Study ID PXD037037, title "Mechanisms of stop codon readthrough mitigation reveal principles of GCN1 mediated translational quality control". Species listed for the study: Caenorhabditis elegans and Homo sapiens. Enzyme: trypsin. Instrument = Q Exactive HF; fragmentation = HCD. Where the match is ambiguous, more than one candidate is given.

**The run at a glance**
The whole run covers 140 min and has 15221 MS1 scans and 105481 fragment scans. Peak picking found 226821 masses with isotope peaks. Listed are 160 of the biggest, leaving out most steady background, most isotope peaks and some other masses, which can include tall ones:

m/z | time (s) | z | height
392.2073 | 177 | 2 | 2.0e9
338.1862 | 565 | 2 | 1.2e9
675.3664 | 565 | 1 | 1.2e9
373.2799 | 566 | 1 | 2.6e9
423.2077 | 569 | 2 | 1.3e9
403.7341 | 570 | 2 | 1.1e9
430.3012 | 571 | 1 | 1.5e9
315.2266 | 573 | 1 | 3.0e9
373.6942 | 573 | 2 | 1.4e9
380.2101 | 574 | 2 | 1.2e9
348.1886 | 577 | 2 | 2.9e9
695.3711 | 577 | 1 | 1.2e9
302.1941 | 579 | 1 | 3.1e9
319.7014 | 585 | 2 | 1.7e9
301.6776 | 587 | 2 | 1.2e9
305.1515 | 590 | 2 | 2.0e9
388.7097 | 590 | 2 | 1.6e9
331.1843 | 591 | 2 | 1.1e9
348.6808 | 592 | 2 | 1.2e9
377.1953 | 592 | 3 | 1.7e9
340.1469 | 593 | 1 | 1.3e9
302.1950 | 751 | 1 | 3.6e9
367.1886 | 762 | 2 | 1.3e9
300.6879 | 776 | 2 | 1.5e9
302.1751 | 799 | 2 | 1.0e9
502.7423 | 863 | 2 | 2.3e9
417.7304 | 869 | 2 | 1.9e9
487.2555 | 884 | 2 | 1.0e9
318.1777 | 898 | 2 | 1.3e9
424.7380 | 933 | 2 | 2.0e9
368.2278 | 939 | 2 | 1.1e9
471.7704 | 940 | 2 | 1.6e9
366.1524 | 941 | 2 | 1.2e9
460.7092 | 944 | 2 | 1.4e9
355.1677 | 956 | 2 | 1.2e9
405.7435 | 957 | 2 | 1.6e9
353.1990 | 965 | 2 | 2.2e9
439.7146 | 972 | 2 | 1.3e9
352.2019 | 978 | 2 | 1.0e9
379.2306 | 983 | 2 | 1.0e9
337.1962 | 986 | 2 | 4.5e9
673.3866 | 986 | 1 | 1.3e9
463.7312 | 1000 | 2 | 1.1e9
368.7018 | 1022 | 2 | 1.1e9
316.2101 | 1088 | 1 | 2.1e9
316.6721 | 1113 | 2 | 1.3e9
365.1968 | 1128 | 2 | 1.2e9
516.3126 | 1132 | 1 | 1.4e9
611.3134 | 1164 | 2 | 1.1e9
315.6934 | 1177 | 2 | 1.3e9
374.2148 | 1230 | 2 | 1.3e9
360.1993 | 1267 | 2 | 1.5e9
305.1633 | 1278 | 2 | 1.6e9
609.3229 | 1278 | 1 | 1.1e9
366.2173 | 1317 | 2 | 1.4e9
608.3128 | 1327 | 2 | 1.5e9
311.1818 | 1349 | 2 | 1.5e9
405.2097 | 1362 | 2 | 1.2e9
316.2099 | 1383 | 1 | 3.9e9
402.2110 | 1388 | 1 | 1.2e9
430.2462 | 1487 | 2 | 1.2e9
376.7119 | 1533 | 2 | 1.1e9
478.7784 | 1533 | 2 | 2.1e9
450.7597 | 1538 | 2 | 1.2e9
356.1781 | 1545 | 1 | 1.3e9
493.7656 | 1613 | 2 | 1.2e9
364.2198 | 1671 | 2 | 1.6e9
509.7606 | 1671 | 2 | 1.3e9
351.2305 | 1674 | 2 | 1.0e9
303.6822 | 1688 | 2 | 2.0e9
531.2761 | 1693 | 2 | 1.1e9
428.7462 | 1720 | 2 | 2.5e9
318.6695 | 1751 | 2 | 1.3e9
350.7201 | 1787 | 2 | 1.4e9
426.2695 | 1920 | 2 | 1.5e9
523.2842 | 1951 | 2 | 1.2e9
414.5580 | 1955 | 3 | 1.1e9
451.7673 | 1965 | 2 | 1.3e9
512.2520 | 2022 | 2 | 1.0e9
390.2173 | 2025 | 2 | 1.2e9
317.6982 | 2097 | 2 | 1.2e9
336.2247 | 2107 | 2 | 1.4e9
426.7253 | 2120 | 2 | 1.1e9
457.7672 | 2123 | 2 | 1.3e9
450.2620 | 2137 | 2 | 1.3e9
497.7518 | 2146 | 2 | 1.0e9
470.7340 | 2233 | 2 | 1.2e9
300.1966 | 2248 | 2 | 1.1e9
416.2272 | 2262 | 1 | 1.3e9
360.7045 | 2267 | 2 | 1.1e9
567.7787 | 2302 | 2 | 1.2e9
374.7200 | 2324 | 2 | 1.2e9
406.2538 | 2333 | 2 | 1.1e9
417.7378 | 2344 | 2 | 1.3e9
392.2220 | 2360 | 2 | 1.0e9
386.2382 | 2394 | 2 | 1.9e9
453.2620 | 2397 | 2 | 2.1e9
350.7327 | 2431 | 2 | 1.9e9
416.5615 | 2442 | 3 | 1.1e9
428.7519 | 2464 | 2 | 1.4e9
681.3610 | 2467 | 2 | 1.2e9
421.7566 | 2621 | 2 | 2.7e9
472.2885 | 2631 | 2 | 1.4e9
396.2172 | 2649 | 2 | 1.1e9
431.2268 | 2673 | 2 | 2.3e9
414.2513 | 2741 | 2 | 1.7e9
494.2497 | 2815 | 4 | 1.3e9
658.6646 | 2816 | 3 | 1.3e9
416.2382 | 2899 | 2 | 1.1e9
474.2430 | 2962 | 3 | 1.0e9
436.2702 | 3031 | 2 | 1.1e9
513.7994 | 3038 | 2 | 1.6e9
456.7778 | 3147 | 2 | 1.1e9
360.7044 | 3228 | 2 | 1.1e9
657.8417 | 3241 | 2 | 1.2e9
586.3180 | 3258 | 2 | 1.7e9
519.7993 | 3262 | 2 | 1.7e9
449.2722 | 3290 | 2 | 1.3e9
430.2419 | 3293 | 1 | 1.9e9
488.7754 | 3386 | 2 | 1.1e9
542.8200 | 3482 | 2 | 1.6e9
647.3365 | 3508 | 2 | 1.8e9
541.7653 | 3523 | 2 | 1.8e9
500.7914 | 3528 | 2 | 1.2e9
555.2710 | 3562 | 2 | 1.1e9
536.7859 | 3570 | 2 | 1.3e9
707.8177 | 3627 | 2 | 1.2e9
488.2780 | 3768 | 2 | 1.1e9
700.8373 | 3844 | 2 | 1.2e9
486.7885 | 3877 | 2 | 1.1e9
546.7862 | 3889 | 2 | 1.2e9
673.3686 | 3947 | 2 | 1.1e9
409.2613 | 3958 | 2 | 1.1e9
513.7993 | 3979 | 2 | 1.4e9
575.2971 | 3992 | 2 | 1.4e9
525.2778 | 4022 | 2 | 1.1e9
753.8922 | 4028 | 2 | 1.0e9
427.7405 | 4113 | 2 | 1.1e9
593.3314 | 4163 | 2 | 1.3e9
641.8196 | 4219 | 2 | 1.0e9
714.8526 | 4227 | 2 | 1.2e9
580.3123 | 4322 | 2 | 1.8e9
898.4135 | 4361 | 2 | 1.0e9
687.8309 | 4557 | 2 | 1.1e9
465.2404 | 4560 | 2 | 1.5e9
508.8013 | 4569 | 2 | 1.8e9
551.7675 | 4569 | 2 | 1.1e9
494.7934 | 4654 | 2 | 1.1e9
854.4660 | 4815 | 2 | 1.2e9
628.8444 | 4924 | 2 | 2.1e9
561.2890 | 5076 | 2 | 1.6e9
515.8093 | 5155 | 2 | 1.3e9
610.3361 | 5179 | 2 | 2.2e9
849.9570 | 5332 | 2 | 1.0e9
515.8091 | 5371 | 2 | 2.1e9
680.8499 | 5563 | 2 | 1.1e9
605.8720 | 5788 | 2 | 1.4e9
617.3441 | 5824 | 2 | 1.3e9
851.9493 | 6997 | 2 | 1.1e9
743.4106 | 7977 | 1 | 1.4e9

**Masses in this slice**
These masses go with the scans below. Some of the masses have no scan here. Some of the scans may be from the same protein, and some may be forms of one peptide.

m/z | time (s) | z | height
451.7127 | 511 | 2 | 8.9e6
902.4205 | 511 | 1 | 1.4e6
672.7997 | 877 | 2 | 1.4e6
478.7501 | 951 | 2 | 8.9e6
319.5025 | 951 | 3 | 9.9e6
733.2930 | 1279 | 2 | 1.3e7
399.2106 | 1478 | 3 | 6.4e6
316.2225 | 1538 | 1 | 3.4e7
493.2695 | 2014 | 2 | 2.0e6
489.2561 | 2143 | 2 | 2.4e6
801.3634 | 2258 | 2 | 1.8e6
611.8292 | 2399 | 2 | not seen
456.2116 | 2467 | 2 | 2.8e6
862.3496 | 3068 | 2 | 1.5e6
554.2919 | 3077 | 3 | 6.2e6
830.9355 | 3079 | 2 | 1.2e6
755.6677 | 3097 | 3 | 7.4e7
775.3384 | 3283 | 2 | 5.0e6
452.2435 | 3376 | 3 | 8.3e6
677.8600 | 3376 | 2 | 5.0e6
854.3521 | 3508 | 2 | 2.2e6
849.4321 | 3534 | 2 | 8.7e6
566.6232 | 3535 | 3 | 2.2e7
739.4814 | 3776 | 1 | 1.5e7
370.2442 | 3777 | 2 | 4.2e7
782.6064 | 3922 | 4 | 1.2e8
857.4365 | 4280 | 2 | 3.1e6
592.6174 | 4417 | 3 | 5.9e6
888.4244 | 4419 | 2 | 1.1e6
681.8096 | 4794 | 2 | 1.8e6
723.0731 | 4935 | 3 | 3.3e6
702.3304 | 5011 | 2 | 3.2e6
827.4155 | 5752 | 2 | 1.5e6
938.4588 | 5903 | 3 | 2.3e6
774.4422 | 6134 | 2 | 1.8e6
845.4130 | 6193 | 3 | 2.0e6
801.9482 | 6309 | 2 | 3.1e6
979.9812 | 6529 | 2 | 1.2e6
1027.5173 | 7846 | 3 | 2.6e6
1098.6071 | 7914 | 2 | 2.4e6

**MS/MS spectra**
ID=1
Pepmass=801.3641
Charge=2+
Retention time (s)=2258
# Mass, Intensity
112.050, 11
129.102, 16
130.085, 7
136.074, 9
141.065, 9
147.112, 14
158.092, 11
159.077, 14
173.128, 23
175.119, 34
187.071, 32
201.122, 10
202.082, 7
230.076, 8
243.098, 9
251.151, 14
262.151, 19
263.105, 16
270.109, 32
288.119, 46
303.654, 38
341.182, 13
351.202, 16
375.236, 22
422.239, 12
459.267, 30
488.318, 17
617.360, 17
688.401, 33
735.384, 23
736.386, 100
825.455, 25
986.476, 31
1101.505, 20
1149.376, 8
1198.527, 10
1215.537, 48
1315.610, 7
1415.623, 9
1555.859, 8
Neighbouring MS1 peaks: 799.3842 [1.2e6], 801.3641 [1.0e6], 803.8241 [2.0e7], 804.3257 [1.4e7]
Peptide call: unassigned

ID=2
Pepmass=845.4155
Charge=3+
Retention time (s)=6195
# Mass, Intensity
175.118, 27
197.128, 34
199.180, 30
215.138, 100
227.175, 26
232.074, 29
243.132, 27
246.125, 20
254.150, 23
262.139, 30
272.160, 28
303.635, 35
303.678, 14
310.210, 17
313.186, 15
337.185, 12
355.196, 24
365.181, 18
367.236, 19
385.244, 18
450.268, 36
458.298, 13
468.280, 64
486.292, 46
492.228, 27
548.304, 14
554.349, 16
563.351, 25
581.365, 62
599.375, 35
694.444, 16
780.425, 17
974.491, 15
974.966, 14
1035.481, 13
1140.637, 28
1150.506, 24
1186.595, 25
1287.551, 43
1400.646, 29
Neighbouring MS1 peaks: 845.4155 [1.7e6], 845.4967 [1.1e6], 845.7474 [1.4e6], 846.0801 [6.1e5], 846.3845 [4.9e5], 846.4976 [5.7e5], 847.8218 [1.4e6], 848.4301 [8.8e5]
Peptide call: ELAC(cam)IYSALILHDDEVTVTEDK
Estimated confidence: strong
Other contenders: none in contention
Annotated peaks:
- 215.14: a2
- 243.13: b2
- 254.15: internal SAL-H2O
- 262.14: y2
- 272.16: internal SAL
- 385.24: internal SALI
- 492.23: y4
- 1035.48: y9
- 1150.51: y10
- 1400.65: y12

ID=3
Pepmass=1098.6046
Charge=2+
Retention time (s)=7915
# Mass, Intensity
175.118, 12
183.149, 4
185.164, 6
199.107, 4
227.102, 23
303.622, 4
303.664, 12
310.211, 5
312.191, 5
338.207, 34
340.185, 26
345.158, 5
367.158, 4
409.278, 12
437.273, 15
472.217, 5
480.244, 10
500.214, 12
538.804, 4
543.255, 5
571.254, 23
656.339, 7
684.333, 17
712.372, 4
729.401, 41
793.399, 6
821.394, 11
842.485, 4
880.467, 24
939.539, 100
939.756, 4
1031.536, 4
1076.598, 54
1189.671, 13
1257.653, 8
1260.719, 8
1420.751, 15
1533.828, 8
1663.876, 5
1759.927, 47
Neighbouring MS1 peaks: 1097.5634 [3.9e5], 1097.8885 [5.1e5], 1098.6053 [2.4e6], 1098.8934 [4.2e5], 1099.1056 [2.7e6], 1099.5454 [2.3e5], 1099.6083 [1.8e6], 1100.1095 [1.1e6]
Peptide call: (pyro)-QILVPELC(cam)AIHPIPASLWR
Estimated confidence: very strong
Other contenders: none in contention
Annotated peaks:
- 175.12: y1
- 199.11: internal PE-CO
- 227.10: internal PE
- 310.21: a3
- 338.21: b3
- 340.19: internal PEL
- 345.16: internal LC(cam)A
- 409.28: a4
- 437.27: b4
- 500.21: internal PELC(cam)
- 538.80: y9++
- 571.25: internal PELC(cam)A
- 684.33: internal PELC(cam)AI
- 712.37: y6-NH3
- 729.40: y6
- 842.49: y7
- 880.47: y15++
- 939.54: y8
- 1076.60: y9
- 1189.67: y10
- 1257.65: b11
- 1260.72: y11
- 1420.75: y12
- 1533.83: y13
- 1759.93: y15

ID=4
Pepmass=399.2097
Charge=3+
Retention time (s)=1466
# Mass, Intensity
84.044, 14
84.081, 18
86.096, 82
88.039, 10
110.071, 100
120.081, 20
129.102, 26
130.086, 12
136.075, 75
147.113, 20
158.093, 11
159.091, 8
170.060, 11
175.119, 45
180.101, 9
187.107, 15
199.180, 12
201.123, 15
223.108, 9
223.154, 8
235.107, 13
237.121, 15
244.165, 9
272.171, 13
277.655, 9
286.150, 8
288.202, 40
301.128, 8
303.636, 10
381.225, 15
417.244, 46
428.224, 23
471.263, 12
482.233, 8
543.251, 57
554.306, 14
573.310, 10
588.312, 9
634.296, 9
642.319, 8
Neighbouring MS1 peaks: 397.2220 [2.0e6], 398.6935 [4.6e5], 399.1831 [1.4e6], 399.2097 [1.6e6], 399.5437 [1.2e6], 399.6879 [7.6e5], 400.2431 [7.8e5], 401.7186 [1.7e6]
Peptide call: DGRVDVHELR
Estimated confidence: very strong
Other contenders: none in contention
Annotated peaks:
- 84.04: imm(E-H2O)
- 86.10: imm(L/I)
- 88.04: a1
- 110.07: imm(H)
- 158.09: y1-NH3
- 175.12: y1
- 277.66: y4++
- 288.20: y2
- 417.24: y3
- 428.22: b4
- 543.25: b5
- 554.31: y4
- 642.32: b6

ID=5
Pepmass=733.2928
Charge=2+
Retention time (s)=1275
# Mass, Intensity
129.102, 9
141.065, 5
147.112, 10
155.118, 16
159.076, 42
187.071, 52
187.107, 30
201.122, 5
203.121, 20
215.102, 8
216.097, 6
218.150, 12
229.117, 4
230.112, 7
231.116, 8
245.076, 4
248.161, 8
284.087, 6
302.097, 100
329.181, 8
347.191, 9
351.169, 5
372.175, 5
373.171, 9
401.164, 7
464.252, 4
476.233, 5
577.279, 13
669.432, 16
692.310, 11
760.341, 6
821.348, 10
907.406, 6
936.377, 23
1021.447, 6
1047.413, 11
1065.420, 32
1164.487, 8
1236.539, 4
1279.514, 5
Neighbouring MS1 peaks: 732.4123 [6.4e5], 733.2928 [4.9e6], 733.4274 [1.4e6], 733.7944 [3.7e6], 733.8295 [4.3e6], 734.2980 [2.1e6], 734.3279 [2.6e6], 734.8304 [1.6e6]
Peptide call: DADVEDEDTEEAK
Estimated confidence: very strong
Other contenders: none in contention
Annotated peaks:
- 129.10: y1-H2O
- 147.11: y1
- 159.08: a2
- 187.07: b2
- 187.11: internal DV-CO
- 201.12: y2-NH3
- 215.10: internal DV
- 218.15: y2
- 229.12: internal VE
- 245.08: internal ED
- 284.09: b3-H2O
- 302.10: b3
- 329.18: y3-H2O
- 347.19: y3
- 373.17: a4
- 401.16: b4
- 476.23: y4
- 577.28: y5
- 692.31: y6
- 821.35: y7
- 936.38: y8
- 1047.41: y9-H2O
- 1065.42: y9
- 1164.49: y10
- 1279.51: y11
Probable second peptide in the scan: VMSQNFTNC(cam)HTK (2+), giving b2 231.12, y2 248.16, y6 760.34, y7 907.41, y8 1021.45, y10 1236.54

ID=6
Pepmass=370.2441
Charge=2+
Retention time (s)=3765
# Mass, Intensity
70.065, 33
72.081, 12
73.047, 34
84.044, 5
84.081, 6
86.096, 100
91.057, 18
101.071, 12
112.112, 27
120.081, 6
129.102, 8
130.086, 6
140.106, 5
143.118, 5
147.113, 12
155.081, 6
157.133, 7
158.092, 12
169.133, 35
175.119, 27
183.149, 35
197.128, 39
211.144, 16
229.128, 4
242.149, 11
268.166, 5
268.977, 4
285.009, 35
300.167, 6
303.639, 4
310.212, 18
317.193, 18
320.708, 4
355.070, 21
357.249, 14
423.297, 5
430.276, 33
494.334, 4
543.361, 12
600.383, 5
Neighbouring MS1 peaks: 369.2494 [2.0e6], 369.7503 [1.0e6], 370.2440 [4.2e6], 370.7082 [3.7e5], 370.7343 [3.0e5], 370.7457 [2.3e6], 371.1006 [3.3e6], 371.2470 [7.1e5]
Peptide call: LT(-h2o)ILAAR
Estimated confidence: strong
Other contenders: none in contention
Annotated peaks:
- 86.10: imm(L/I)
- 158.09: y1-NH3
- 169.13: a2
- 175.12: y1
- 197.13: b2
- 229.13: y2-NH3
- 300.17: y3-NH3
- 310.21: b3
- 317.19: y3
- 423.30: b4
- 430.28: y4
- 494.33: b5
- 543.36: y5

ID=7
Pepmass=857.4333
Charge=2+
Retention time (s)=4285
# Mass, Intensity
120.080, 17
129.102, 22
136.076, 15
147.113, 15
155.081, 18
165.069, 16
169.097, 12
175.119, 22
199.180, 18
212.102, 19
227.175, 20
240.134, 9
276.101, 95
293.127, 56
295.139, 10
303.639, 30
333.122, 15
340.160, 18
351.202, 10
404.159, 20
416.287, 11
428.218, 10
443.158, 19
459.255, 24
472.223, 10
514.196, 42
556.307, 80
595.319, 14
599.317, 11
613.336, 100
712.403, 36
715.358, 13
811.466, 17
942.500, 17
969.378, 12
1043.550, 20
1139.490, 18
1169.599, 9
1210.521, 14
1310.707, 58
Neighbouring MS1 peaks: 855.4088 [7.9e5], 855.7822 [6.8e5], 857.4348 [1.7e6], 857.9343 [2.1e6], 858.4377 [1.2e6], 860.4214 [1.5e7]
Peptide call: SGMQPGLTMVVGPPGTGK
Estimated confidence: moderate
Other contenders: AGM(ox)QPGLTMVVGPPGTGK, very weak
More than one peptide fits the precursor and some of the fragments.
Annotated peaks (first sequence):
- 129.10: y1-H2O
- 147.11: y1
- 155.08: internal PG
- 276.10: b3
- 351.20: internal VGPP
- 404.16: b4
- 459.26: y5
- 556.31: y6
- 595.32: y7-H2O
- 599.32: internal PGLTMV
- 712.40: y8
- 811.47: y9
- 942.50: y10
- 1043.55: y11
- 1310.71: y14

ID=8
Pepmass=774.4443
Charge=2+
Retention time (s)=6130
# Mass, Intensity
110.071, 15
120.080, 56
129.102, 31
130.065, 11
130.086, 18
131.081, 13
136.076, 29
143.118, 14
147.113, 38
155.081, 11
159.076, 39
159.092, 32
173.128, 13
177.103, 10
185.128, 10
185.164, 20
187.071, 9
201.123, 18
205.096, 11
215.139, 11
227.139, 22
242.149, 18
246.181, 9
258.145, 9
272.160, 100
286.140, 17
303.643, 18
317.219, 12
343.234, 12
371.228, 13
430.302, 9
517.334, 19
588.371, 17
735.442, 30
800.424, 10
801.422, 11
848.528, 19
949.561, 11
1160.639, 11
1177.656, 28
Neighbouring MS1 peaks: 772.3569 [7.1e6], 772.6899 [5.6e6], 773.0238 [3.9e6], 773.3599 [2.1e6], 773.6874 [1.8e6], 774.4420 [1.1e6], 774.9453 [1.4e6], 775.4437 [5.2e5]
Peptide call: SALVNNTIFASLAVK
Estimated confidence: very strong
Other contenders: none in contention
Annotated peaks:
- 120.08: imm(F)
- 129.10: y1-H2O
- 130.09: y1-NH3
- 131.08: a2
- 147.11: y1
- 159.08: b2
- 173.13: internal SL-CO
- 185.13: internal AL
- 201.12: internal SL
- 215.14: internal TI
- 246.18: y2
- 272.16: b3
- 317.22: y3
- 343.23: a4
- 371.23: b4
- 430.30: y4
- 517.33: y5
- 588.37: y6
- 735.44: y7
- 848.53: y8
- 1160.64: y11-NH3
- 1177.66: y11

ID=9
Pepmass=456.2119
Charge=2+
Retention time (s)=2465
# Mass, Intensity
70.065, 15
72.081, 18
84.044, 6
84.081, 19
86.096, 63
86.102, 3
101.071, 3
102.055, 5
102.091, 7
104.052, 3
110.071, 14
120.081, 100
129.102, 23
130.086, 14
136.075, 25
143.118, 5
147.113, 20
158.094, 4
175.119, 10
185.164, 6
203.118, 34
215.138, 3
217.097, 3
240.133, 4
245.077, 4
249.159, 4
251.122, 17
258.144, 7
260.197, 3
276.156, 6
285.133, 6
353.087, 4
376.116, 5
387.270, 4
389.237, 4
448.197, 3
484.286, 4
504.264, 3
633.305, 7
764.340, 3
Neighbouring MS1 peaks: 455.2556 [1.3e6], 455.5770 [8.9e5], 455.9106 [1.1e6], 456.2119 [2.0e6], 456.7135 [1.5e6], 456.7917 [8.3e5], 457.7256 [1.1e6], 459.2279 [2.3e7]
Peptide call: FMEDIEK
Estimated confidence: very strong
Other contenders: none in contention
Annotated peaks:
- 84.04: imm(E-H2O)
- 84.08: imm(K-NH3)
- 86.10: imm(L/I)
- 102.06: imm(E)
- 104.05: imm(M)
- 120.08: imm(F)
- 129.10: y1-H2O
- 130.09: y1-NH3
- 147.11: y1
- 245.08: internal ED
- 251.12: a2
- 258.14: y2-H2O
- 276.16: y2
- 376.12: internal MED
- 389.24: y3
- 504.26: y4
- 633.31: y5
- 764.34: y6

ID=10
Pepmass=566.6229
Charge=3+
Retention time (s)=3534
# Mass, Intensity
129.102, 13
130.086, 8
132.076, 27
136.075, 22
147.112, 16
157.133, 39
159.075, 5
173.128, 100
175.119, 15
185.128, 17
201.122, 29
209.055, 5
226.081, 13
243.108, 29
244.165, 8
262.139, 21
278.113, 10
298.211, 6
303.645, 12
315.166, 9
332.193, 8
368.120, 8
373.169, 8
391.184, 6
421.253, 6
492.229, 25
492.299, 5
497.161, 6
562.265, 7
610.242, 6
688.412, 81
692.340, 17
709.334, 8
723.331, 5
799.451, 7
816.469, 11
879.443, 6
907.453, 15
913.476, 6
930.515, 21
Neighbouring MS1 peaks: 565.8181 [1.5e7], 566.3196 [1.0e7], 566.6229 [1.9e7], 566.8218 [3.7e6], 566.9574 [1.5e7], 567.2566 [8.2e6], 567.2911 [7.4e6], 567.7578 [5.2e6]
Peptide call: ALILHDDEVTVTEDK
Estimated confidence: very strong
Other contenders: none in contention
Annotated peaks:
- 129.10: y1-H2O
- 130.09: y1-NH3
- 147.11: y1
- 157.13: a2
- 185.13: b2
- 262.14: y2
- 298.21: b3
- 332.19: b6++
- 368.12: internal HDD
- 373.17: y3-H2O
- 391.18: y3
- 492.23: y4
- 497.16: internal HDDE
- 692.34: y6
- 907.45: b8

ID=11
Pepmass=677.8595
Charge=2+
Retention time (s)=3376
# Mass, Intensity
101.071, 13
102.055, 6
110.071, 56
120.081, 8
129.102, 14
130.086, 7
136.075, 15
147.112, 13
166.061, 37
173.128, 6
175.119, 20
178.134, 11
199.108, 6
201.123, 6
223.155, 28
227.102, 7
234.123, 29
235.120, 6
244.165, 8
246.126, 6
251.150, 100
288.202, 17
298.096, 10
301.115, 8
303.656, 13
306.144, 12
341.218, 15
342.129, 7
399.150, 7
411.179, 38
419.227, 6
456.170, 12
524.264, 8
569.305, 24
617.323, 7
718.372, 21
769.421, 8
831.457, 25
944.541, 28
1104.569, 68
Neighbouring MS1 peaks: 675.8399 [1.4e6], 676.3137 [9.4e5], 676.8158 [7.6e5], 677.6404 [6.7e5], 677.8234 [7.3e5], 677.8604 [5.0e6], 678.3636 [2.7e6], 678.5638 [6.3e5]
Peptide call: LHC(cam)LLTAEELR
Estimated confidence: very strong
Other contenders: none in contention
Annotated peaks:
- 102.06: imm(E)
- 110.07: imm(H)
- 175.12: y1
- 223.16: a2
- 251.15: b2
- 288.20: y2
- 298.10: internal HC(cam)
- 411.18: b3
- 524.26: b4
- 617.32: y5
- 718.37: y6
- 831.46: y7
- 944.54: y8
- 1104.57: y9

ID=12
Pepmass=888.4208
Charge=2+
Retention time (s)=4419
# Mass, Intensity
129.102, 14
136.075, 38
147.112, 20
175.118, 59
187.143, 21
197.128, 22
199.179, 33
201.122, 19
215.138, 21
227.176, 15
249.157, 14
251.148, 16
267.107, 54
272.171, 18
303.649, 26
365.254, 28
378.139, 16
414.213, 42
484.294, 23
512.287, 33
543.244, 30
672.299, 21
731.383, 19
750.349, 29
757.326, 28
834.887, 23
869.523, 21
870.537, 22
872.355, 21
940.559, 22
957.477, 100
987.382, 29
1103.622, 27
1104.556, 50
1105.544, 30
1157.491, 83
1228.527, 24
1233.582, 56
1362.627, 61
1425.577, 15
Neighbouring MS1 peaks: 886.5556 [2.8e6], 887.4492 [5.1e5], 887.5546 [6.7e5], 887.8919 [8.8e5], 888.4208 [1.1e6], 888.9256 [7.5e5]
Peptide call: YLHEEFPESWSVPR
Estimated confidence: very strong
Other contenders: none in contention
Annotated peaks:
- 136.08: imm(Y)
- 175.12: y1
- 197.13: internal VP
- 249.16: a2
- 251.15: internal LH
- 267.11: internal HE
- 272.17: y2
- 414.21: b3
- 672.30: b5
- 731.38: y6
- 750.35: y12++
- 957.48: y8
- 1104.56: y9
- 1233.58: y10
- 1362.63: y11

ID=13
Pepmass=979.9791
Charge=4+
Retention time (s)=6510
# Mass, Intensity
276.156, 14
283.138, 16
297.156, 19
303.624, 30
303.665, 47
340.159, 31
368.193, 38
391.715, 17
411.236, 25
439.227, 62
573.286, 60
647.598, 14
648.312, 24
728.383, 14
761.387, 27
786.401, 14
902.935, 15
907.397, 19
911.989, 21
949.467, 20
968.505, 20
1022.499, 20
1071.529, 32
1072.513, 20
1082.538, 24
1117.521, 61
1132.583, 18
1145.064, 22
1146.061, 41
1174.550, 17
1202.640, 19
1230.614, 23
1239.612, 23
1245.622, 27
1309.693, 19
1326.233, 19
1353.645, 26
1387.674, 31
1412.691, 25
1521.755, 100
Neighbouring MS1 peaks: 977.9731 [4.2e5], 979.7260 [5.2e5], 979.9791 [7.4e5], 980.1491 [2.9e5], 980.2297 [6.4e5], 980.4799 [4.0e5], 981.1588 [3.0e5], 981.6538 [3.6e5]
Peptide call: no confident match

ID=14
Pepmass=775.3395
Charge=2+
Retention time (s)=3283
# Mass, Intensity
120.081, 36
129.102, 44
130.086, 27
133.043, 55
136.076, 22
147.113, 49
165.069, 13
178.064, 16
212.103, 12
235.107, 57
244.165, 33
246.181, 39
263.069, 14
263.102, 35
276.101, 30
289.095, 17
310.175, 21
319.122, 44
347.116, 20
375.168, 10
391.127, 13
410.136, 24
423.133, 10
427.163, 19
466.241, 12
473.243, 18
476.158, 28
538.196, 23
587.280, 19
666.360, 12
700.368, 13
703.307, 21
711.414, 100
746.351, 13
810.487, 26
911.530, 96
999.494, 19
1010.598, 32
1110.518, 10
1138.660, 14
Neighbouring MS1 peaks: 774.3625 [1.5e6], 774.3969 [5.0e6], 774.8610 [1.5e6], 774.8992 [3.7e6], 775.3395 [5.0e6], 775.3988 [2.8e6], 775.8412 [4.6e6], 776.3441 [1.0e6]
Peptide call: DFC(cam)QGNQLNYYK
Estimated confidence: very strong
Other contenders: none in contention
Annotated peaks:
- 120.08: imm(F)
- 129.10: y1-H2O
- 130.09: y1-NH3
- 133.04: imm(C(cam))
- 136.08: imm(Y)
- 147.11: y1
- 235.11: a2
- 263.10: b2
- 310.18: y2
- 423.13: b3
- 473.24: y3
- 587.28: y4
- 700.37: y5
- 999.49: y8
- 1110.52: y9-NH3

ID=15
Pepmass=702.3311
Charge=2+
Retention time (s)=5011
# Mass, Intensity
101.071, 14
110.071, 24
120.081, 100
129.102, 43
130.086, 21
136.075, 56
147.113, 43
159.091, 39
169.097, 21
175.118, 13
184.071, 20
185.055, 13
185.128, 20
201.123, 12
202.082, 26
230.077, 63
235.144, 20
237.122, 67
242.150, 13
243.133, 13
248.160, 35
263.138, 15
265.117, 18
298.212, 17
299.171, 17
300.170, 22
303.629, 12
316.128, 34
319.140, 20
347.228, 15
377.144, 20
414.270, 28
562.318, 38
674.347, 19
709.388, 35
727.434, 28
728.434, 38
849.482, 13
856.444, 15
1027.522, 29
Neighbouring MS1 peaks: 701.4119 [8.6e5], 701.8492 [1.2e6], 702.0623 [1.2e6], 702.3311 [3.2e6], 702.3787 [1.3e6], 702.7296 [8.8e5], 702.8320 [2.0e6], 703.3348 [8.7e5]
Peptide call: NDFGNFFGSAVTK
Estimated confidence: very strong
Other contenders: none in contention
Annotated peaks:
- 120.08: imm(F)
- 129.10: y1-H2O
- 130.09: y1-NH3
- 147.11: y1
- 202.08: a2
- 230.08: b2
- 248.16: y2
- 319.14: internal FGN
- 347.23: y3
- 377.14: b3
- 562.32: y6
- 709.39: y7
- 1027.52: y10

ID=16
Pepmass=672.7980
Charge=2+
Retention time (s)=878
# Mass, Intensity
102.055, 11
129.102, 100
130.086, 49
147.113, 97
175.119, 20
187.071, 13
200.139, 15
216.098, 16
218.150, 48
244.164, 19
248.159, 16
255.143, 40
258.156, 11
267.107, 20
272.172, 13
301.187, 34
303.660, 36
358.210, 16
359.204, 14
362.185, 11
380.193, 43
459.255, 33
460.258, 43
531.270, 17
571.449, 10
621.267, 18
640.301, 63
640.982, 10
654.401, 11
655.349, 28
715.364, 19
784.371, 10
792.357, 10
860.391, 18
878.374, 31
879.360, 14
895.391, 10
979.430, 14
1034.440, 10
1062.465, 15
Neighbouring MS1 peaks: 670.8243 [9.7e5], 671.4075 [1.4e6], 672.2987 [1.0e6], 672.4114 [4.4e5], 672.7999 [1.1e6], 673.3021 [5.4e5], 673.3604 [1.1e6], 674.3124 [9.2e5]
Peptide call: SQDRDFETM(ox)AK isolated at M+1
Estimated confidence: very strong
Other contenders: none in contention
Annotated peaks:
- 102.06: imm(E)
- 129.10: y1-H2O
- 130.09: y1-NH3
- 147.11: y1
- 200.14: y2-H2O
- 216.10: b2
- 218.15: y2
- 301.19: y3-CH4SO
- 640.30: precursor-CH4SO++
- 878.37: b7
- 979.43: b8

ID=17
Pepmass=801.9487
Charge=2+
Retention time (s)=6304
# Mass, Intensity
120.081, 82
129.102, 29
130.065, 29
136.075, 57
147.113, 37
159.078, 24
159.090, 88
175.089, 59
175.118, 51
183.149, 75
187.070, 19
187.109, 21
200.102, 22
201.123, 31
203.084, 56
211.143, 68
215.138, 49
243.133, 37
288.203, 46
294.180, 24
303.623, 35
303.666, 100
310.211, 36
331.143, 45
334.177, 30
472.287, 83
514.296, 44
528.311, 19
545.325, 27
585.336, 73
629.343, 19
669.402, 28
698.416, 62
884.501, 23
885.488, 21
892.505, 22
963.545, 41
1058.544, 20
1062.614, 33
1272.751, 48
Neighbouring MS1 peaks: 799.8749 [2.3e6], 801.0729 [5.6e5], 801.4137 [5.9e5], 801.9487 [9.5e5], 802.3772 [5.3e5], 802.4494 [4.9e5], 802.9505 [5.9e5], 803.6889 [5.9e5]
Peptide call: MAQPIVAFTVVEVAK
Estimated confidence: very strong
Other contenders: none in contention
Annotated peaks:
- 120.08: imm(F)
- 129.10: y1-H2O
- 147.11: y1
- 175.09: a2
- 201.12: y2-NH3
- 203.08: b2
- 310.21: internal PIV
- 331.14: b3
- 545.33: y5
- 892.51: y8
- 963.55: y9
- 1062.61: y10
- 1272.75: y12

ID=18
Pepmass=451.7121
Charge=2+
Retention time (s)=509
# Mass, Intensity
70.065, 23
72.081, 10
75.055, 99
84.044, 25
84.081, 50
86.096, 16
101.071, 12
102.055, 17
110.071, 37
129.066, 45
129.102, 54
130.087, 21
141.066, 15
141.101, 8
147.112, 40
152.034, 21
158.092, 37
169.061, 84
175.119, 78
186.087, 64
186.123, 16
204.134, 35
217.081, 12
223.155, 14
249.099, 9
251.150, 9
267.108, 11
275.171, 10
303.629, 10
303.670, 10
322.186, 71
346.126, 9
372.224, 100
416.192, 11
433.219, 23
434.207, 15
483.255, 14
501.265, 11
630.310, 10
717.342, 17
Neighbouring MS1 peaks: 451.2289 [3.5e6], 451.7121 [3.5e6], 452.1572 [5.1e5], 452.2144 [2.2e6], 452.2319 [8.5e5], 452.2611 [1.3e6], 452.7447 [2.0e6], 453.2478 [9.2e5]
Peptide call: GQSEEPAGK
Estimated confidence: very strong
Other contenders: none in contention
Annotated peaks:
- 70.07: imm(P)
- 84.04: imm(E-H2O)
- 84.08: imm(K-NH3)
- 101.07: imm(Q)
- 102.06: imm(E)
- 129.10: y1-H2O
- 130.09: y1-NH3
- 147.11: y1
- 158.09: a2
- 169.06: b2-NH3
- 186.09: b2
- 186.12: y2-H2O
- 204.13: y2
- 275.17: y3
- 346.13: internal SEE
- 372.22: y4
- 483.26: y5-H2O
- 501.27: y5
- 630.31: y6
- 717.34: y7

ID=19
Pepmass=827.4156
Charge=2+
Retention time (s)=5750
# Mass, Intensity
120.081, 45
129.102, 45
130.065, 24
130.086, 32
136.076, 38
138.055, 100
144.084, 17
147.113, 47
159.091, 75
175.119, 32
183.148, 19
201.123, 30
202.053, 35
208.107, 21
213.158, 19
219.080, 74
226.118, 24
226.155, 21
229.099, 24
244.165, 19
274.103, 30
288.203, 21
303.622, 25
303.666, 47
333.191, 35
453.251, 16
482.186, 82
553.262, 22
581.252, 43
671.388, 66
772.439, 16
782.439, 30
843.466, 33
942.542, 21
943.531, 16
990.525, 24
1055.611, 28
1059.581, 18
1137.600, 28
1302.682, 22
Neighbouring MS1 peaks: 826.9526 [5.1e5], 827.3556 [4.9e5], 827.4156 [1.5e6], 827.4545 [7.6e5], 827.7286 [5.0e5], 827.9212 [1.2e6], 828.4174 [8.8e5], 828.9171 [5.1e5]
Peptide call: AM(ox)LGQFSQAEALLMK
Estimated confidence: strong
Other contenders: none in contention
Annotated peaks:
- 120.08: imm(F)
- 129.10: y1-H2O
- 130.09: y1-NH3
- 147.11: y1
- 219.08: b2
- 990.53: y9
- 1137.60: y10

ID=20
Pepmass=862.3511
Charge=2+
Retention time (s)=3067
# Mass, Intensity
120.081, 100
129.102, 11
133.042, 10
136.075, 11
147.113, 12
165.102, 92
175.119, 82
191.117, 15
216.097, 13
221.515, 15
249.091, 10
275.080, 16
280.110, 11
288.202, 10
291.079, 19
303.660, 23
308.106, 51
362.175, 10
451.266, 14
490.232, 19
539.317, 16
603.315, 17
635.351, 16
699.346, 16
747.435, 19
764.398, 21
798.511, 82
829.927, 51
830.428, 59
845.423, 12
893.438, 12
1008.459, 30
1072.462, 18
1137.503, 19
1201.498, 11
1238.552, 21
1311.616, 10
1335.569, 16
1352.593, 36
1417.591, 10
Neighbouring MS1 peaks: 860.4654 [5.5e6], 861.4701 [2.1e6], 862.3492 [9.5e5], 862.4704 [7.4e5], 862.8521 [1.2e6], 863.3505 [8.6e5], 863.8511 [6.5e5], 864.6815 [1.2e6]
Peptide call: FC(cam)NTEDEETM(ox)YLR
Estimated confidence: very strong
Other contenders: none in contention
Annotated peaks:
- 120.08: imm(F)
- 133.04: imm(C(cam))
- 136.08: imm(Y)
- 175.12: y1
- 280.11: a2
- 288.20: y2
- 308.11: b2
- 451.27: y3
- 635.35: y5-CH4SO
- 699.35: y5
- 764.40: y6-CH4SO
- 893.44: y7-CH4SO
- 1008.46: y8-CH4SO
- 1072.46: y8
- 1137.50: y9-CH4SO
- 1201.50: y9
- 1238.55: y10-CH4SO
- 1352.59: y11-CH4SO

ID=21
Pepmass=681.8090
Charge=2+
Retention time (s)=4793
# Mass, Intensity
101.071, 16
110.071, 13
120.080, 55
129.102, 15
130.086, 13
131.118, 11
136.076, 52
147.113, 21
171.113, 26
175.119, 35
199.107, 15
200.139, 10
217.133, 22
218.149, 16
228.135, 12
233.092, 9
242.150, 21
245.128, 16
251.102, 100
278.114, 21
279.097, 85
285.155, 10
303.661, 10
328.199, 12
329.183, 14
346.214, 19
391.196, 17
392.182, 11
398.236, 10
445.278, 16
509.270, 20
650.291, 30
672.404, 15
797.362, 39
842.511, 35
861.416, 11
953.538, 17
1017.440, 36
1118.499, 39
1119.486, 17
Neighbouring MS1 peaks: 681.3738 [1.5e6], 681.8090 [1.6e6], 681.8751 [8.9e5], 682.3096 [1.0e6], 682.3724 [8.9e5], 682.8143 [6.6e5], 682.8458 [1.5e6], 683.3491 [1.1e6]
Peptide call: FPTGYFSIC(cam)DR
Estimated confidence: very strong
Other contenders: none in contention
Annotated peaks:
- 120.08: imm(F)
- 136.08: imm(Y)
- 175.12: y1
- 217.13: a2
- 245.13: b2
- 650.29: y5
- 797.36: y6
- 1017.44: y8
- 1118.50: y9

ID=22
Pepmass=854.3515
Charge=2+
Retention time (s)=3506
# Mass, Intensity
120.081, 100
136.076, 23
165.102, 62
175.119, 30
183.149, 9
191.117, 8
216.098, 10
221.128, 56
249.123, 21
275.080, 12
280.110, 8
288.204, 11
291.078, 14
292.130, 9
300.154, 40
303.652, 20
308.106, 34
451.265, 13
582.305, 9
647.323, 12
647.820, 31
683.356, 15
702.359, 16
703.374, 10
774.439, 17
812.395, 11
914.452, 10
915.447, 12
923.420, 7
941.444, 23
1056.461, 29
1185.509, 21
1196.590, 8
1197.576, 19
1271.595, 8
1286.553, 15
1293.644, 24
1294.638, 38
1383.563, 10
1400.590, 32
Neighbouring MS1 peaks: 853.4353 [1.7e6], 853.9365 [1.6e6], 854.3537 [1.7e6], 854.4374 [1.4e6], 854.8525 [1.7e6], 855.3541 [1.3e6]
Compared with scan 20, this peptide measures about 16.00 Da lighter. Shared peaks include scan 20's b2, y1, y2 and y3. Moved by the same mass: that scan's y5 to 683.36, y8 to 1056.46, y9 to 1185.51.
Peptide call: FC(cam)NTEDEETMYLR
Estimated confidence: very strong
Other contenders: none in contention
Annotated peaks:
- 120.08: imm(F)
- 136.08: imm(Y)
- 175.12: y1
- 216.10: internal NT
- 275.08: internal C(cam)N
- 280.11: a2
- 288.20: y2
- 308.11: b2
- 451.27: y3
- 582.31: y4
- 683.36: y5
- 812.40: y6
- 923.42: y7-H2O
- 941.44: y7
- 1056.46: y8
- 1185.51: y9
- 1286.55: y10
- 1383.56: y11-NH3
- 1400.59: y11

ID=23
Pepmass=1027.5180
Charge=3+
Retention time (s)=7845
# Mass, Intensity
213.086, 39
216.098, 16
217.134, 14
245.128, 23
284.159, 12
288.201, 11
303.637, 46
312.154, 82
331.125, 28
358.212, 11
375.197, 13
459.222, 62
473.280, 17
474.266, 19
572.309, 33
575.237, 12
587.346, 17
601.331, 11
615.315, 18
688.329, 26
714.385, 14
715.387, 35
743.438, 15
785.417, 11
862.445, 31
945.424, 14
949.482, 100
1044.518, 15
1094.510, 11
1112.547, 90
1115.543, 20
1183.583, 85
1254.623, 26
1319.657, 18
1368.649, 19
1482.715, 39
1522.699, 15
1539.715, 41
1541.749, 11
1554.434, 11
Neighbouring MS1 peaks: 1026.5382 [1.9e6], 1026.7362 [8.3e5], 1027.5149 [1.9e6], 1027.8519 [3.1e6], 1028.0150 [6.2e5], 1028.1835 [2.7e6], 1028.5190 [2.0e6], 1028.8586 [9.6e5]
Peptide call: TNDPFIQEVALVTLGNNAAYSFNQNAIR
Estimated confidence: very strong
Other contenders: none in contention
Annotated peaks:
- 213.09: internal DP
- 216.10: b2
- 217.13: internal PF-CO
- 245.13: internal PF
- 288.20: y2
- 331.13: b3
- 358.21: internal PFI
- 473.28: y4
- 575.24: b5
- 601.33: y5
- 615.32: internal PFIQE
- 688.33: b6
- 714.39: internal PFIQEV
- 715.39: y6
- 862.45: y7
- 945.42: b8
- 949.48: y8
- 1044.52: b9
- 1112.55: y9
- 1115.54: b10
- 1183.58: y10
- 1254.62: y11
- 1368.65: y12
- 1482.72: y13
- 1522.70: y14-NH3
- 1539.72: y14

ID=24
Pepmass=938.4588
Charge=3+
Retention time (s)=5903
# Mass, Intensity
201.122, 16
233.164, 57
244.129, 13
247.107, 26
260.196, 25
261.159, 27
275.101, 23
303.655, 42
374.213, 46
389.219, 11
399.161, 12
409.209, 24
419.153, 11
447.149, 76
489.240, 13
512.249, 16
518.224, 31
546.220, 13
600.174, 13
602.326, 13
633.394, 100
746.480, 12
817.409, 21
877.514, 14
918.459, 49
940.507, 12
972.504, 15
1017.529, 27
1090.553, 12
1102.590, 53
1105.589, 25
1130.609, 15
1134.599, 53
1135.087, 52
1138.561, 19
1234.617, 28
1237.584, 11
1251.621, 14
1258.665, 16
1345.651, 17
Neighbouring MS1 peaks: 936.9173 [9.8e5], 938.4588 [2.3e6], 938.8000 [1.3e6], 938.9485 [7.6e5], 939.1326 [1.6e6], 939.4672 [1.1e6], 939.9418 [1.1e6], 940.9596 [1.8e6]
Peptide call: no reliable match

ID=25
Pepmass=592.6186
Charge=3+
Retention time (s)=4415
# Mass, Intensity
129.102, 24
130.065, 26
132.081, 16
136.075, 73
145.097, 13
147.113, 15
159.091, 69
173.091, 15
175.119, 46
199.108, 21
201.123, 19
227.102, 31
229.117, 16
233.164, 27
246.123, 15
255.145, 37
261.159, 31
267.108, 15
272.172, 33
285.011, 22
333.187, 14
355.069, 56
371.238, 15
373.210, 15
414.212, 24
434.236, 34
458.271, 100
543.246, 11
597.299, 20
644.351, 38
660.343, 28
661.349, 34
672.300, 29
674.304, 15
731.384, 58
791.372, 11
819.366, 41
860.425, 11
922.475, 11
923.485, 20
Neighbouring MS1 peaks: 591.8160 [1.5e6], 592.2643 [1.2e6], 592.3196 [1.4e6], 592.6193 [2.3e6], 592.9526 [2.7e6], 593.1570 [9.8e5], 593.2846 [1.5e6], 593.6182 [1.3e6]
Same neutral mass as scan 12, at another charge and at about the same time. Shared peaks include that scan's b3, b5, y1, y2 and y6.
Peptide call: YLHEEFPESWSVPR
Estimated confidence: very strong
Other contenders: none in contention
Annotated peaks:
- 136.08: imm(Y)
- 159.09: imm(W)
- 175.12: y1
- 199.11: internal PE-CO
- 227.10: internal PE
- 255.15: y2-NH3
- 267.11: internal HE
- 272.17: y2
- 371.24: y3
- 414.21: b3
- 458.27: y4
- 644.35: y5
- 672.30: b5
- 731.38: y6
- 791.37: a6
- 819.37: b6
- 860.43: y7

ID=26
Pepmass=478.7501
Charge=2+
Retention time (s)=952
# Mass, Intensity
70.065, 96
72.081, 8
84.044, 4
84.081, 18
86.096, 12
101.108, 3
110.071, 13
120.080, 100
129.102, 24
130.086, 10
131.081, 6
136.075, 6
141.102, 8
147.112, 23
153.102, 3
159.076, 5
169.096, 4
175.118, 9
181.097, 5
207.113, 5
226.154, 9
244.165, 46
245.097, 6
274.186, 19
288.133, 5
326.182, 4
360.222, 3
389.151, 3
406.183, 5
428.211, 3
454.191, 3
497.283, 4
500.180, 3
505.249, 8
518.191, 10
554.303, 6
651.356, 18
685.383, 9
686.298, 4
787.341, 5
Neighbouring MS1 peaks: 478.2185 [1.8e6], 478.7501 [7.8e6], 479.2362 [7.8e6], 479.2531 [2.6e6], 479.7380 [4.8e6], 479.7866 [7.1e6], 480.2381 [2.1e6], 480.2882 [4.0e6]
Peptide call: ASFPGHNVK
Estimated confidence: very strong
Other contenders: none in contention
Annotated peaks:
- 70.07: imm(P)
- 72.08: imm(V)
- 84.08: imm(K-NH3)
- 101.11: imm(K)
- 110.07: imm(H)
- 120.08: imm(F)
- 129.10: y1-H2O
- 130.09: y1-NH3
- 131.08: a2
- 147.11: y1
- 159.08: b2
- 288.13: b3-H2O
- 326.18: y6++
- 360.22: y3
- 406.18: internal PGHN
- 497.28: y4
- 505.25: internal PGHNV
- 554.30: y5
- 651.36: y6

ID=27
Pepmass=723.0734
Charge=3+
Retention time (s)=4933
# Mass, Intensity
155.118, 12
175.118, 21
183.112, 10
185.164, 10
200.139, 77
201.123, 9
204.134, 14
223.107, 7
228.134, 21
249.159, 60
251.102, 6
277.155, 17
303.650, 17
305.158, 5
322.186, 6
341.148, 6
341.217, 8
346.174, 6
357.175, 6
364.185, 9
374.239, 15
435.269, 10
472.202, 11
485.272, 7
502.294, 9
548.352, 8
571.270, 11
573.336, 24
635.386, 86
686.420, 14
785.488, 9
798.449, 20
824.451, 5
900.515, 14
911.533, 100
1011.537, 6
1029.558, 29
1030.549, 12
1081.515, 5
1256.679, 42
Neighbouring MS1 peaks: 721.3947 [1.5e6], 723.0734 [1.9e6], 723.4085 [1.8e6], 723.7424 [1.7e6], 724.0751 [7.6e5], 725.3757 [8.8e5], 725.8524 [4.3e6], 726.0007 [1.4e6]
Peptide call: AAPWASLRLVAPMWNGRIR isolated at M+2
Estimated confidence: very weak
Other contenders: IDDILSAPDLQKVLNILER isolated at M+2, very weak
More than one peptide fits the precursor and some of the fragments.
Annotated peaks (first sequence):
- 175.12: y1
- 1029.56: y8

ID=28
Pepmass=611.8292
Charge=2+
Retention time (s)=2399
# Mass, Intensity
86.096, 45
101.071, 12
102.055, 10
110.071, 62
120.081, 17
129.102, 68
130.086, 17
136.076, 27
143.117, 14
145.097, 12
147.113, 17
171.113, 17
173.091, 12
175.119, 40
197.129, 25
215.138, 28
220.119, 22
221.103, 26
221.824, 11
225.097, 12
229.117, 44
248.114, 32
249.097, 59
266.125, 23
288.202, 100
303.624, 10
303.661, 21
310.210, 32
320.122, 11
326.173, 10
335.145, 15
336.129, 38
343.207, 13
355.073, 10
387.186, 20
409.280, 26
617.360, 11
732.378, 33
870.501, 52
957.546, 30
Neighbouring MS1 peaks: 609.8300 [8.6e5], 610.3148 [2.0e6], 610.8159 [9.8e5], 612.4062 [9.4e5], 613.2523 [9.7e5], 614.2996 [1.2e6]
Peptide call: QHSPGVLTDLR
Estimated confidence: very strong
Other contenders: none in contention
Annotated peaks:
- 86.10: imm(L/I)
- 101.07: a1
- 110.07: imm(H)
- 175.12: y1
- 197.13: internal LT-H2O
- 215.14: internal LT
- 225.10: internal HS
- 229.12: internal DL
- 248.11: b2-H2O
- 249.10: b2-NH3
- 266.13: b2
- 288.20: y2
- 335.15: b3-H2O
- 336.13: b3-NH3
- 617.36: y5
- 870.50: y8

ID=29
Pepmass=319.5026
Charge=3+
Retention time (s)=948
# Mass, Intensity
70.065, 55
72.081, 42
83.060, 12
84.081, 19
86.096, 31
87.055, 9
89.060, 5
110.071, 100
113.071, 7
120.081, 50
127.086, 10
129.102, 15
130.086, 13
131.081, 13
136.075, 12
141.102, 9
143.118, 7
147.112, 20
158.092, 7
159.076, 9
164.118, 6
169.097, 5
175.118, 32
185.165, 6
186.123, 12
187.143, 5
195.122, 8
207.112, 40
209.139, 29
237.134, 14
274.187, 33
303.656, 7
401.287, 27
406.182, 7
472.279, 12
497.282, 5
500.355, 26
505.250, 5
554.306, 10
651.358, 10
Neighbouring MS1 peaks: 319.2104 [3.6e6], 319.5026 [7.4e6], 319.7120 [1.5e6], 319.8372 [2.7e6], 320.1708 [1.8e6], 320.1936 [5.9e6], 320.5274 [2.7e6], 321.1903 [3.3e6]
The same neutral mass as scan 26, at another charge and at about the same time. The peaks in common include that scan's b2, y1, y4, y5 and y6.
Peptide call: ASFPGHNVK
Estimated confidence: very strong
Other contenders: none in contention
Annotated peaks:
- 70.07: imm(P)
- 72.08: imm(V)
- 84.08: imm(K-NH3)
- 87.06: imm(N)
- 110.07: imm(H)
- 120.08: imm(F)
- 129.10: y1-H2O
- 130.09: y1-NH3
- 131.08: a2
- 147.11: y1
- 159.08: b2
- 406.18: internal PGHN
- 497.28: y4
- 505.25: internal PGHNV
- 554.31: y5
- 651.36: y6

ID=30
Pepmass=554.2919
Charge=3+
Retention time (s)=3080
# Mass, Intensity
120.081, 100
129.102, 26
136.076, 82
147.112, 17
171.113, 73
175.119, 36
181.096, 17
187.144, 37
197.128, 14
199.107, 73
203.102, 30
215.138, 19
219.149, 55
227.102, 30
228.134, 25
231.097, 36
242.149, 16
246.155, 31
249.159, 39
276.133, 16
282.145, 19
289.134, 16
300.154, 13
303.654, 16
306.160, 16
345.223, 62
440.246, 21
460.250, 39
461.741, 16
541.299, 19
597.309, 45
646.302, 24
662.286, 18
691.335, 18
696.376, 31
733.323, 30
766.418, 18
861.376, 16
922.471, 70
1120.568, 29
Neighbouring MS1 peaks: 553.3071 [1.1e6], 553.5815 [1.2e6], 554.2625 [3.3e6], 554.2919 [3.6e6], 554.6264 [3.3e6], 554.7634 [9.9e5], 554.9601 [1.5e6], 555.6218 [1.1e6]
Peptide call: TPTLQPTPEVHN(deam)GLR
Estimated confidence: very strong
Other contenders: none in contention
Annotated peaks:
- 171.11: a2
- 175.12: y1
- 181.10: b2-H2O
- 187.14: internal TL-CO
- 197.13: internal TL-H2O
- 199.11: b2
- 215.14: internal TL
- 227.10: internal PE
- 242.15: internal LQ
- 282.15: b3-H2O
- 300.15: b3
- 345.22: y3
- 440.25: internal PTLQ
- 460.25: y4
- 461.74: y8++
- 541.30: b5
- 597.31: y5
- 696.38: y6
- 922.47: y8
- 1120.57: y10

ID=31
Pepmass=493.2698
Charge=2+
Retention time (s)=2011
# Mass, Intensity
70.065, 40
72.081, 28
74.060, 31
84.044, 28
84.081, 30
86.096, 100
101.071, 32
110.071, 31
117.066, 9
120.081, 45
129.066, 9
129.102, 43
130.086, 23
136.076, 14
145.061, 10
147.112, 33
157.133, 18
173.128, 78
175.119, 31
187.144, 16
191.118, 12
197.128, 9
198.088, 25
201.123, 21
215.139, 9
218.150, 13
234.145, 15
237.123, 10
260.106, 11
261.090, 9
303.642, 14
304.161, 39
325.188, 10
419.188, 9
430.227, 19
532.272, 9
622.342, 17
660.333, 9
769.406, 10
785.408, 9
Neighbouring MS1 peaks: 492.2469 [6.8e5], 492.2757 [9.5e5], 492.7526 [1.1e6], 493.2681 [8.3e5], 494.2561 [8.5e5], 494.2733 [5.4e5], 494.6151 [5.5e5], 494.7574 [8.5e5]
Peptide call: SLGAQVPDAK
Estimated confidence: weak
Other contenders: none in contention
Annotated peaks:
- 70.07: imm(P)
- 72.08: imm(V)
- 84.04: imm(Q-NH3)
- 84.08: imm(K-NH3)
- 86.10: imm(L/I)
- 101.07: imm(Q)
- 129.10: y1-H2O
- 130.09: y1-NH3
- 147.11: y1
- 173.13: a2
- 201.12: b2
- 218.15: y2
- 325.19: internal QVP
- 430.23: y4
- 785.41: y8

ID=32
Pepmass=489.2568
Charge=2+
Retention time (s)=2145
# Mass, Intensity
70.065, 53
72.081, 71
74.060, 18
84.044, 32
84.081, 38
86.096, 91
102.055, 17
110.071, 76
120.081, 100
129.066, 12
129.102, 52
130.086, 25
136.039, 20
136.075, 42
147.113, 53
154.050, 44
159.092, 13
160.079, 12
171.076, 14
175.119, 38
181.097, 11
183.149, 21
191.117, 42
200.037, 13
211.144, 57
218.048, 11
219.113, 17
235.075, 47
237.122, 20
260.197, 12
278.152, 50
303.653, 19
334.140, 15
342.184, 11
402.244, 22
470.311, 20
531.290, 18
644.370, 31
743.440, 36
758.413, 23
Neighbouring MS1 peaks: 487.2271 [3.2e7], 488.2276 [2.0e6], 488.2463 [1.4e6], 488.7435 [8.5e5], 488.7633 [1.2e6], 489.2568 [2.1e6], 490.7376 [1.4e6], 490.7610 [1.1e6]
Peptide call: SM(ox)VLEGGIR
Estimated confidence: very strong
Other contenders: none in contention
Annotated peaks:
- 72.08: imm(V)
- 84.04: imm(E-H2O)
- 86.10: imm(L/I)
- 102.06: imm(E)
- 171.08: b2-CH4SO
- 175.12: y1
- 235.08: b2
- 334.14: b3
- 402.24: y4
- 531.29: y5
- 644.37: y6
- 743.44: y7

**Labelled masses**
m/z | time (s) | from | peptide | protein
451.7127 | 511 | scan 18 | GQSEEPAGK | ZC3H11A (or a close relative)
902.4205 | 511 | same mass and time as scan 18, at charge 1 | GQSEEPAGK | ZC3H11A (or a close relative)
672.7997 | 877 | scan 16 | SQDRDFETM(ox)AK isolated at M+1 | METTL15 (or a close relative)
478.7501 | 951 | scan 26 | ASFPGHNVK | AQR
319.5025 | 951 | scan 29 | ASFPGHNVK | AQR
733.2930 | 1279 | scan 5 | DADVEDEDTEEAK | AQR
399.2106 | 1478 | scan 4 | DGRVDVHELR | SLC25A23
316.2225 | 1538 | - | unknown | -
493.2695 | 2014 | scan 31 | SLGAQVPDAK (uncertain) | RPN2, if the peptide is right
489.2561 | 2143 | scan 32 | SM(ox)VLEGGIR | SLC25A23
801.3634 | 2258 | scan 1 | unknown | -
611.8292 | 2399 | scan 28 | QHSPGVLTDLR | DICER1
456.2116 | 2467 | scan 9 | FMEDIEK | DICER1
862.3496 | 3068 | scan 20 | FC(cam)NTEDEETM(ox)YLR | STEEP1
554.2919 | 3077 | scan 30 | TPTLQPTPEVHN(deam)GLR | ZC3H11A (or a close relative)
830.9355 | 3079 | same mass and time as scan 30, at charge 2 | TPTLQPTPEVHN(deam)GLR | ZC3H11A (or a close relative)
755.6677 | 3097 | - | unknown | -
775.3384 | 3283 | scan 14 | DFC(cam)QGNQLNYYK | DICER1
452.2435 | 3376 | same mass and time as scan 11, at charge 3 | LHC(cam)LLTAEELR | DICER1
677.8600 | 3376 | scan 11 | LHC(cam)LLTAEELR | DICER1
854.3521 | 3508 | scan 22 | FC(cam)NTEDEETMYLR | STEEP1
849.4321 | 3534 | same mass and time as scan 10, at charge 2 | ALILHDDEVTVTEDK | RPLP1
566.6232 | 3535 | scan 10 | ALILHDDEVTVTEDK | RPLP1
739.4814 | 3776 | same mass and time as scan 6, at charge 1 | LT(-h2o)ILAAR | MYLK
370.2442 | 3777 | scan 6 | LT(-h2o)ILAAR | MYLK
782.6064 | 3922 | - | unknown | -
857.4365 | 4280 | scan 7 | SGMQPGLTMVVGPPGTGK (uncertain) | -
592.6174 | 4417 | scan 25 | YLHEEFPESWSVPR | NGRN
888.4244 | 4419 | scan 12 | YLHEEFPESWSVPR | NGRN
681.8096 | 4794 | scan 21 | FPTGYFSIC(cam)DR | ZC3H7A
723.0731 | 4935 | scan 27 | AAPWASLRLVAPMWNGRIR isolated at M+2 (only a guess) | -
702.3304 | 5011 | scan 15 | NDFGNFFGSAVTK | ZC3H7A
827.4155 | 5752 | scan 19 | AM(ox)LGQFSQAEALLMK | METTL15 (or a close relative)
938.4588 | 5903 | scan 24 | unknown | -
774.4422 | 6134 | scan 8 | SALVNNTIFASLAVK | DICER1 (or a close relative)
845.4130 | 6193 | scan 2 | ELAC(cam)IYSALILHDDEVTVTEDK | RPLP1
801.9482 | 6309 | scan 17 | MAQPIVAFTVVEVAK | AQR
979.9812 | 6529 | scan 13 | unknown | -
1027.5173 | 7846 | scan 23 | TNDPFIQEVALVTLGNNAAYSFNQNAIR | ARMCX1
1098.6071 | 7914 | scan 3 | (pyro)-QILVPELC(cam)AIHPIPASLWR | DICER1

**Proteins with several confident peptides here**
- Scans 2 and 10: 2 peptides of Large ribosomal subunit protein P1 (RPLP1, P05386, Homo sapiens). These scans cover residues 6-27 of its 114 residues.
- Scans 3, 8, 9, 11, 14 and 28: 6 peptides of Endoribonuclease Dicer (DICER1, Q9UPY3, Homo sapiens). These scans cover residues 896-902, 1031-1049, 1061-1071, 1195-1206 and 1726-1751 of its 1922 residues. 1 of the peptides could also come from a close relative.
- Scans 4 and 32: 2 peptides of Mitochondrial adenyl nucleotide antiporter SLC25A23 (SLC25A23, Q9BV35, Homo sapiens). These scans cover residues 26-35 and 231-239 of its 468 residues.
- Scans 5, 17, 26 and 29: 3 peptides of RNA helicase aquarius (AQR, O60306, Homo sapiens). These scans cover residues 510-524, 726-734 and 763-775 of its 1485 residues.
- Scans 15 and 21: 2 peptides of Zinc finger CCCH domain-containing protein 7A (ZC3H7A, Q8IWR0, Homo sapiens). These scans cover residues 413-425 and 899-909 of its 971 residues.
- Scans 16 and 19: 2 peptides of 12S rRNA N(4)-cytidine methyltransferase METTL15 (METTL15, A6NJ78, Homo sapiens). These scans cover residues 60-70 and 141-155 of its 407 residues. Each could also come from a close relative.
- Scans 18 and 30: 2 peptides of Zinc finger CCCH domain-containing protein 11A (ZC3H11A, O75152, Homo sapiens). These scans cover residues 179-193 and 454-462 of its 810 residues. Each could also come from a close relative.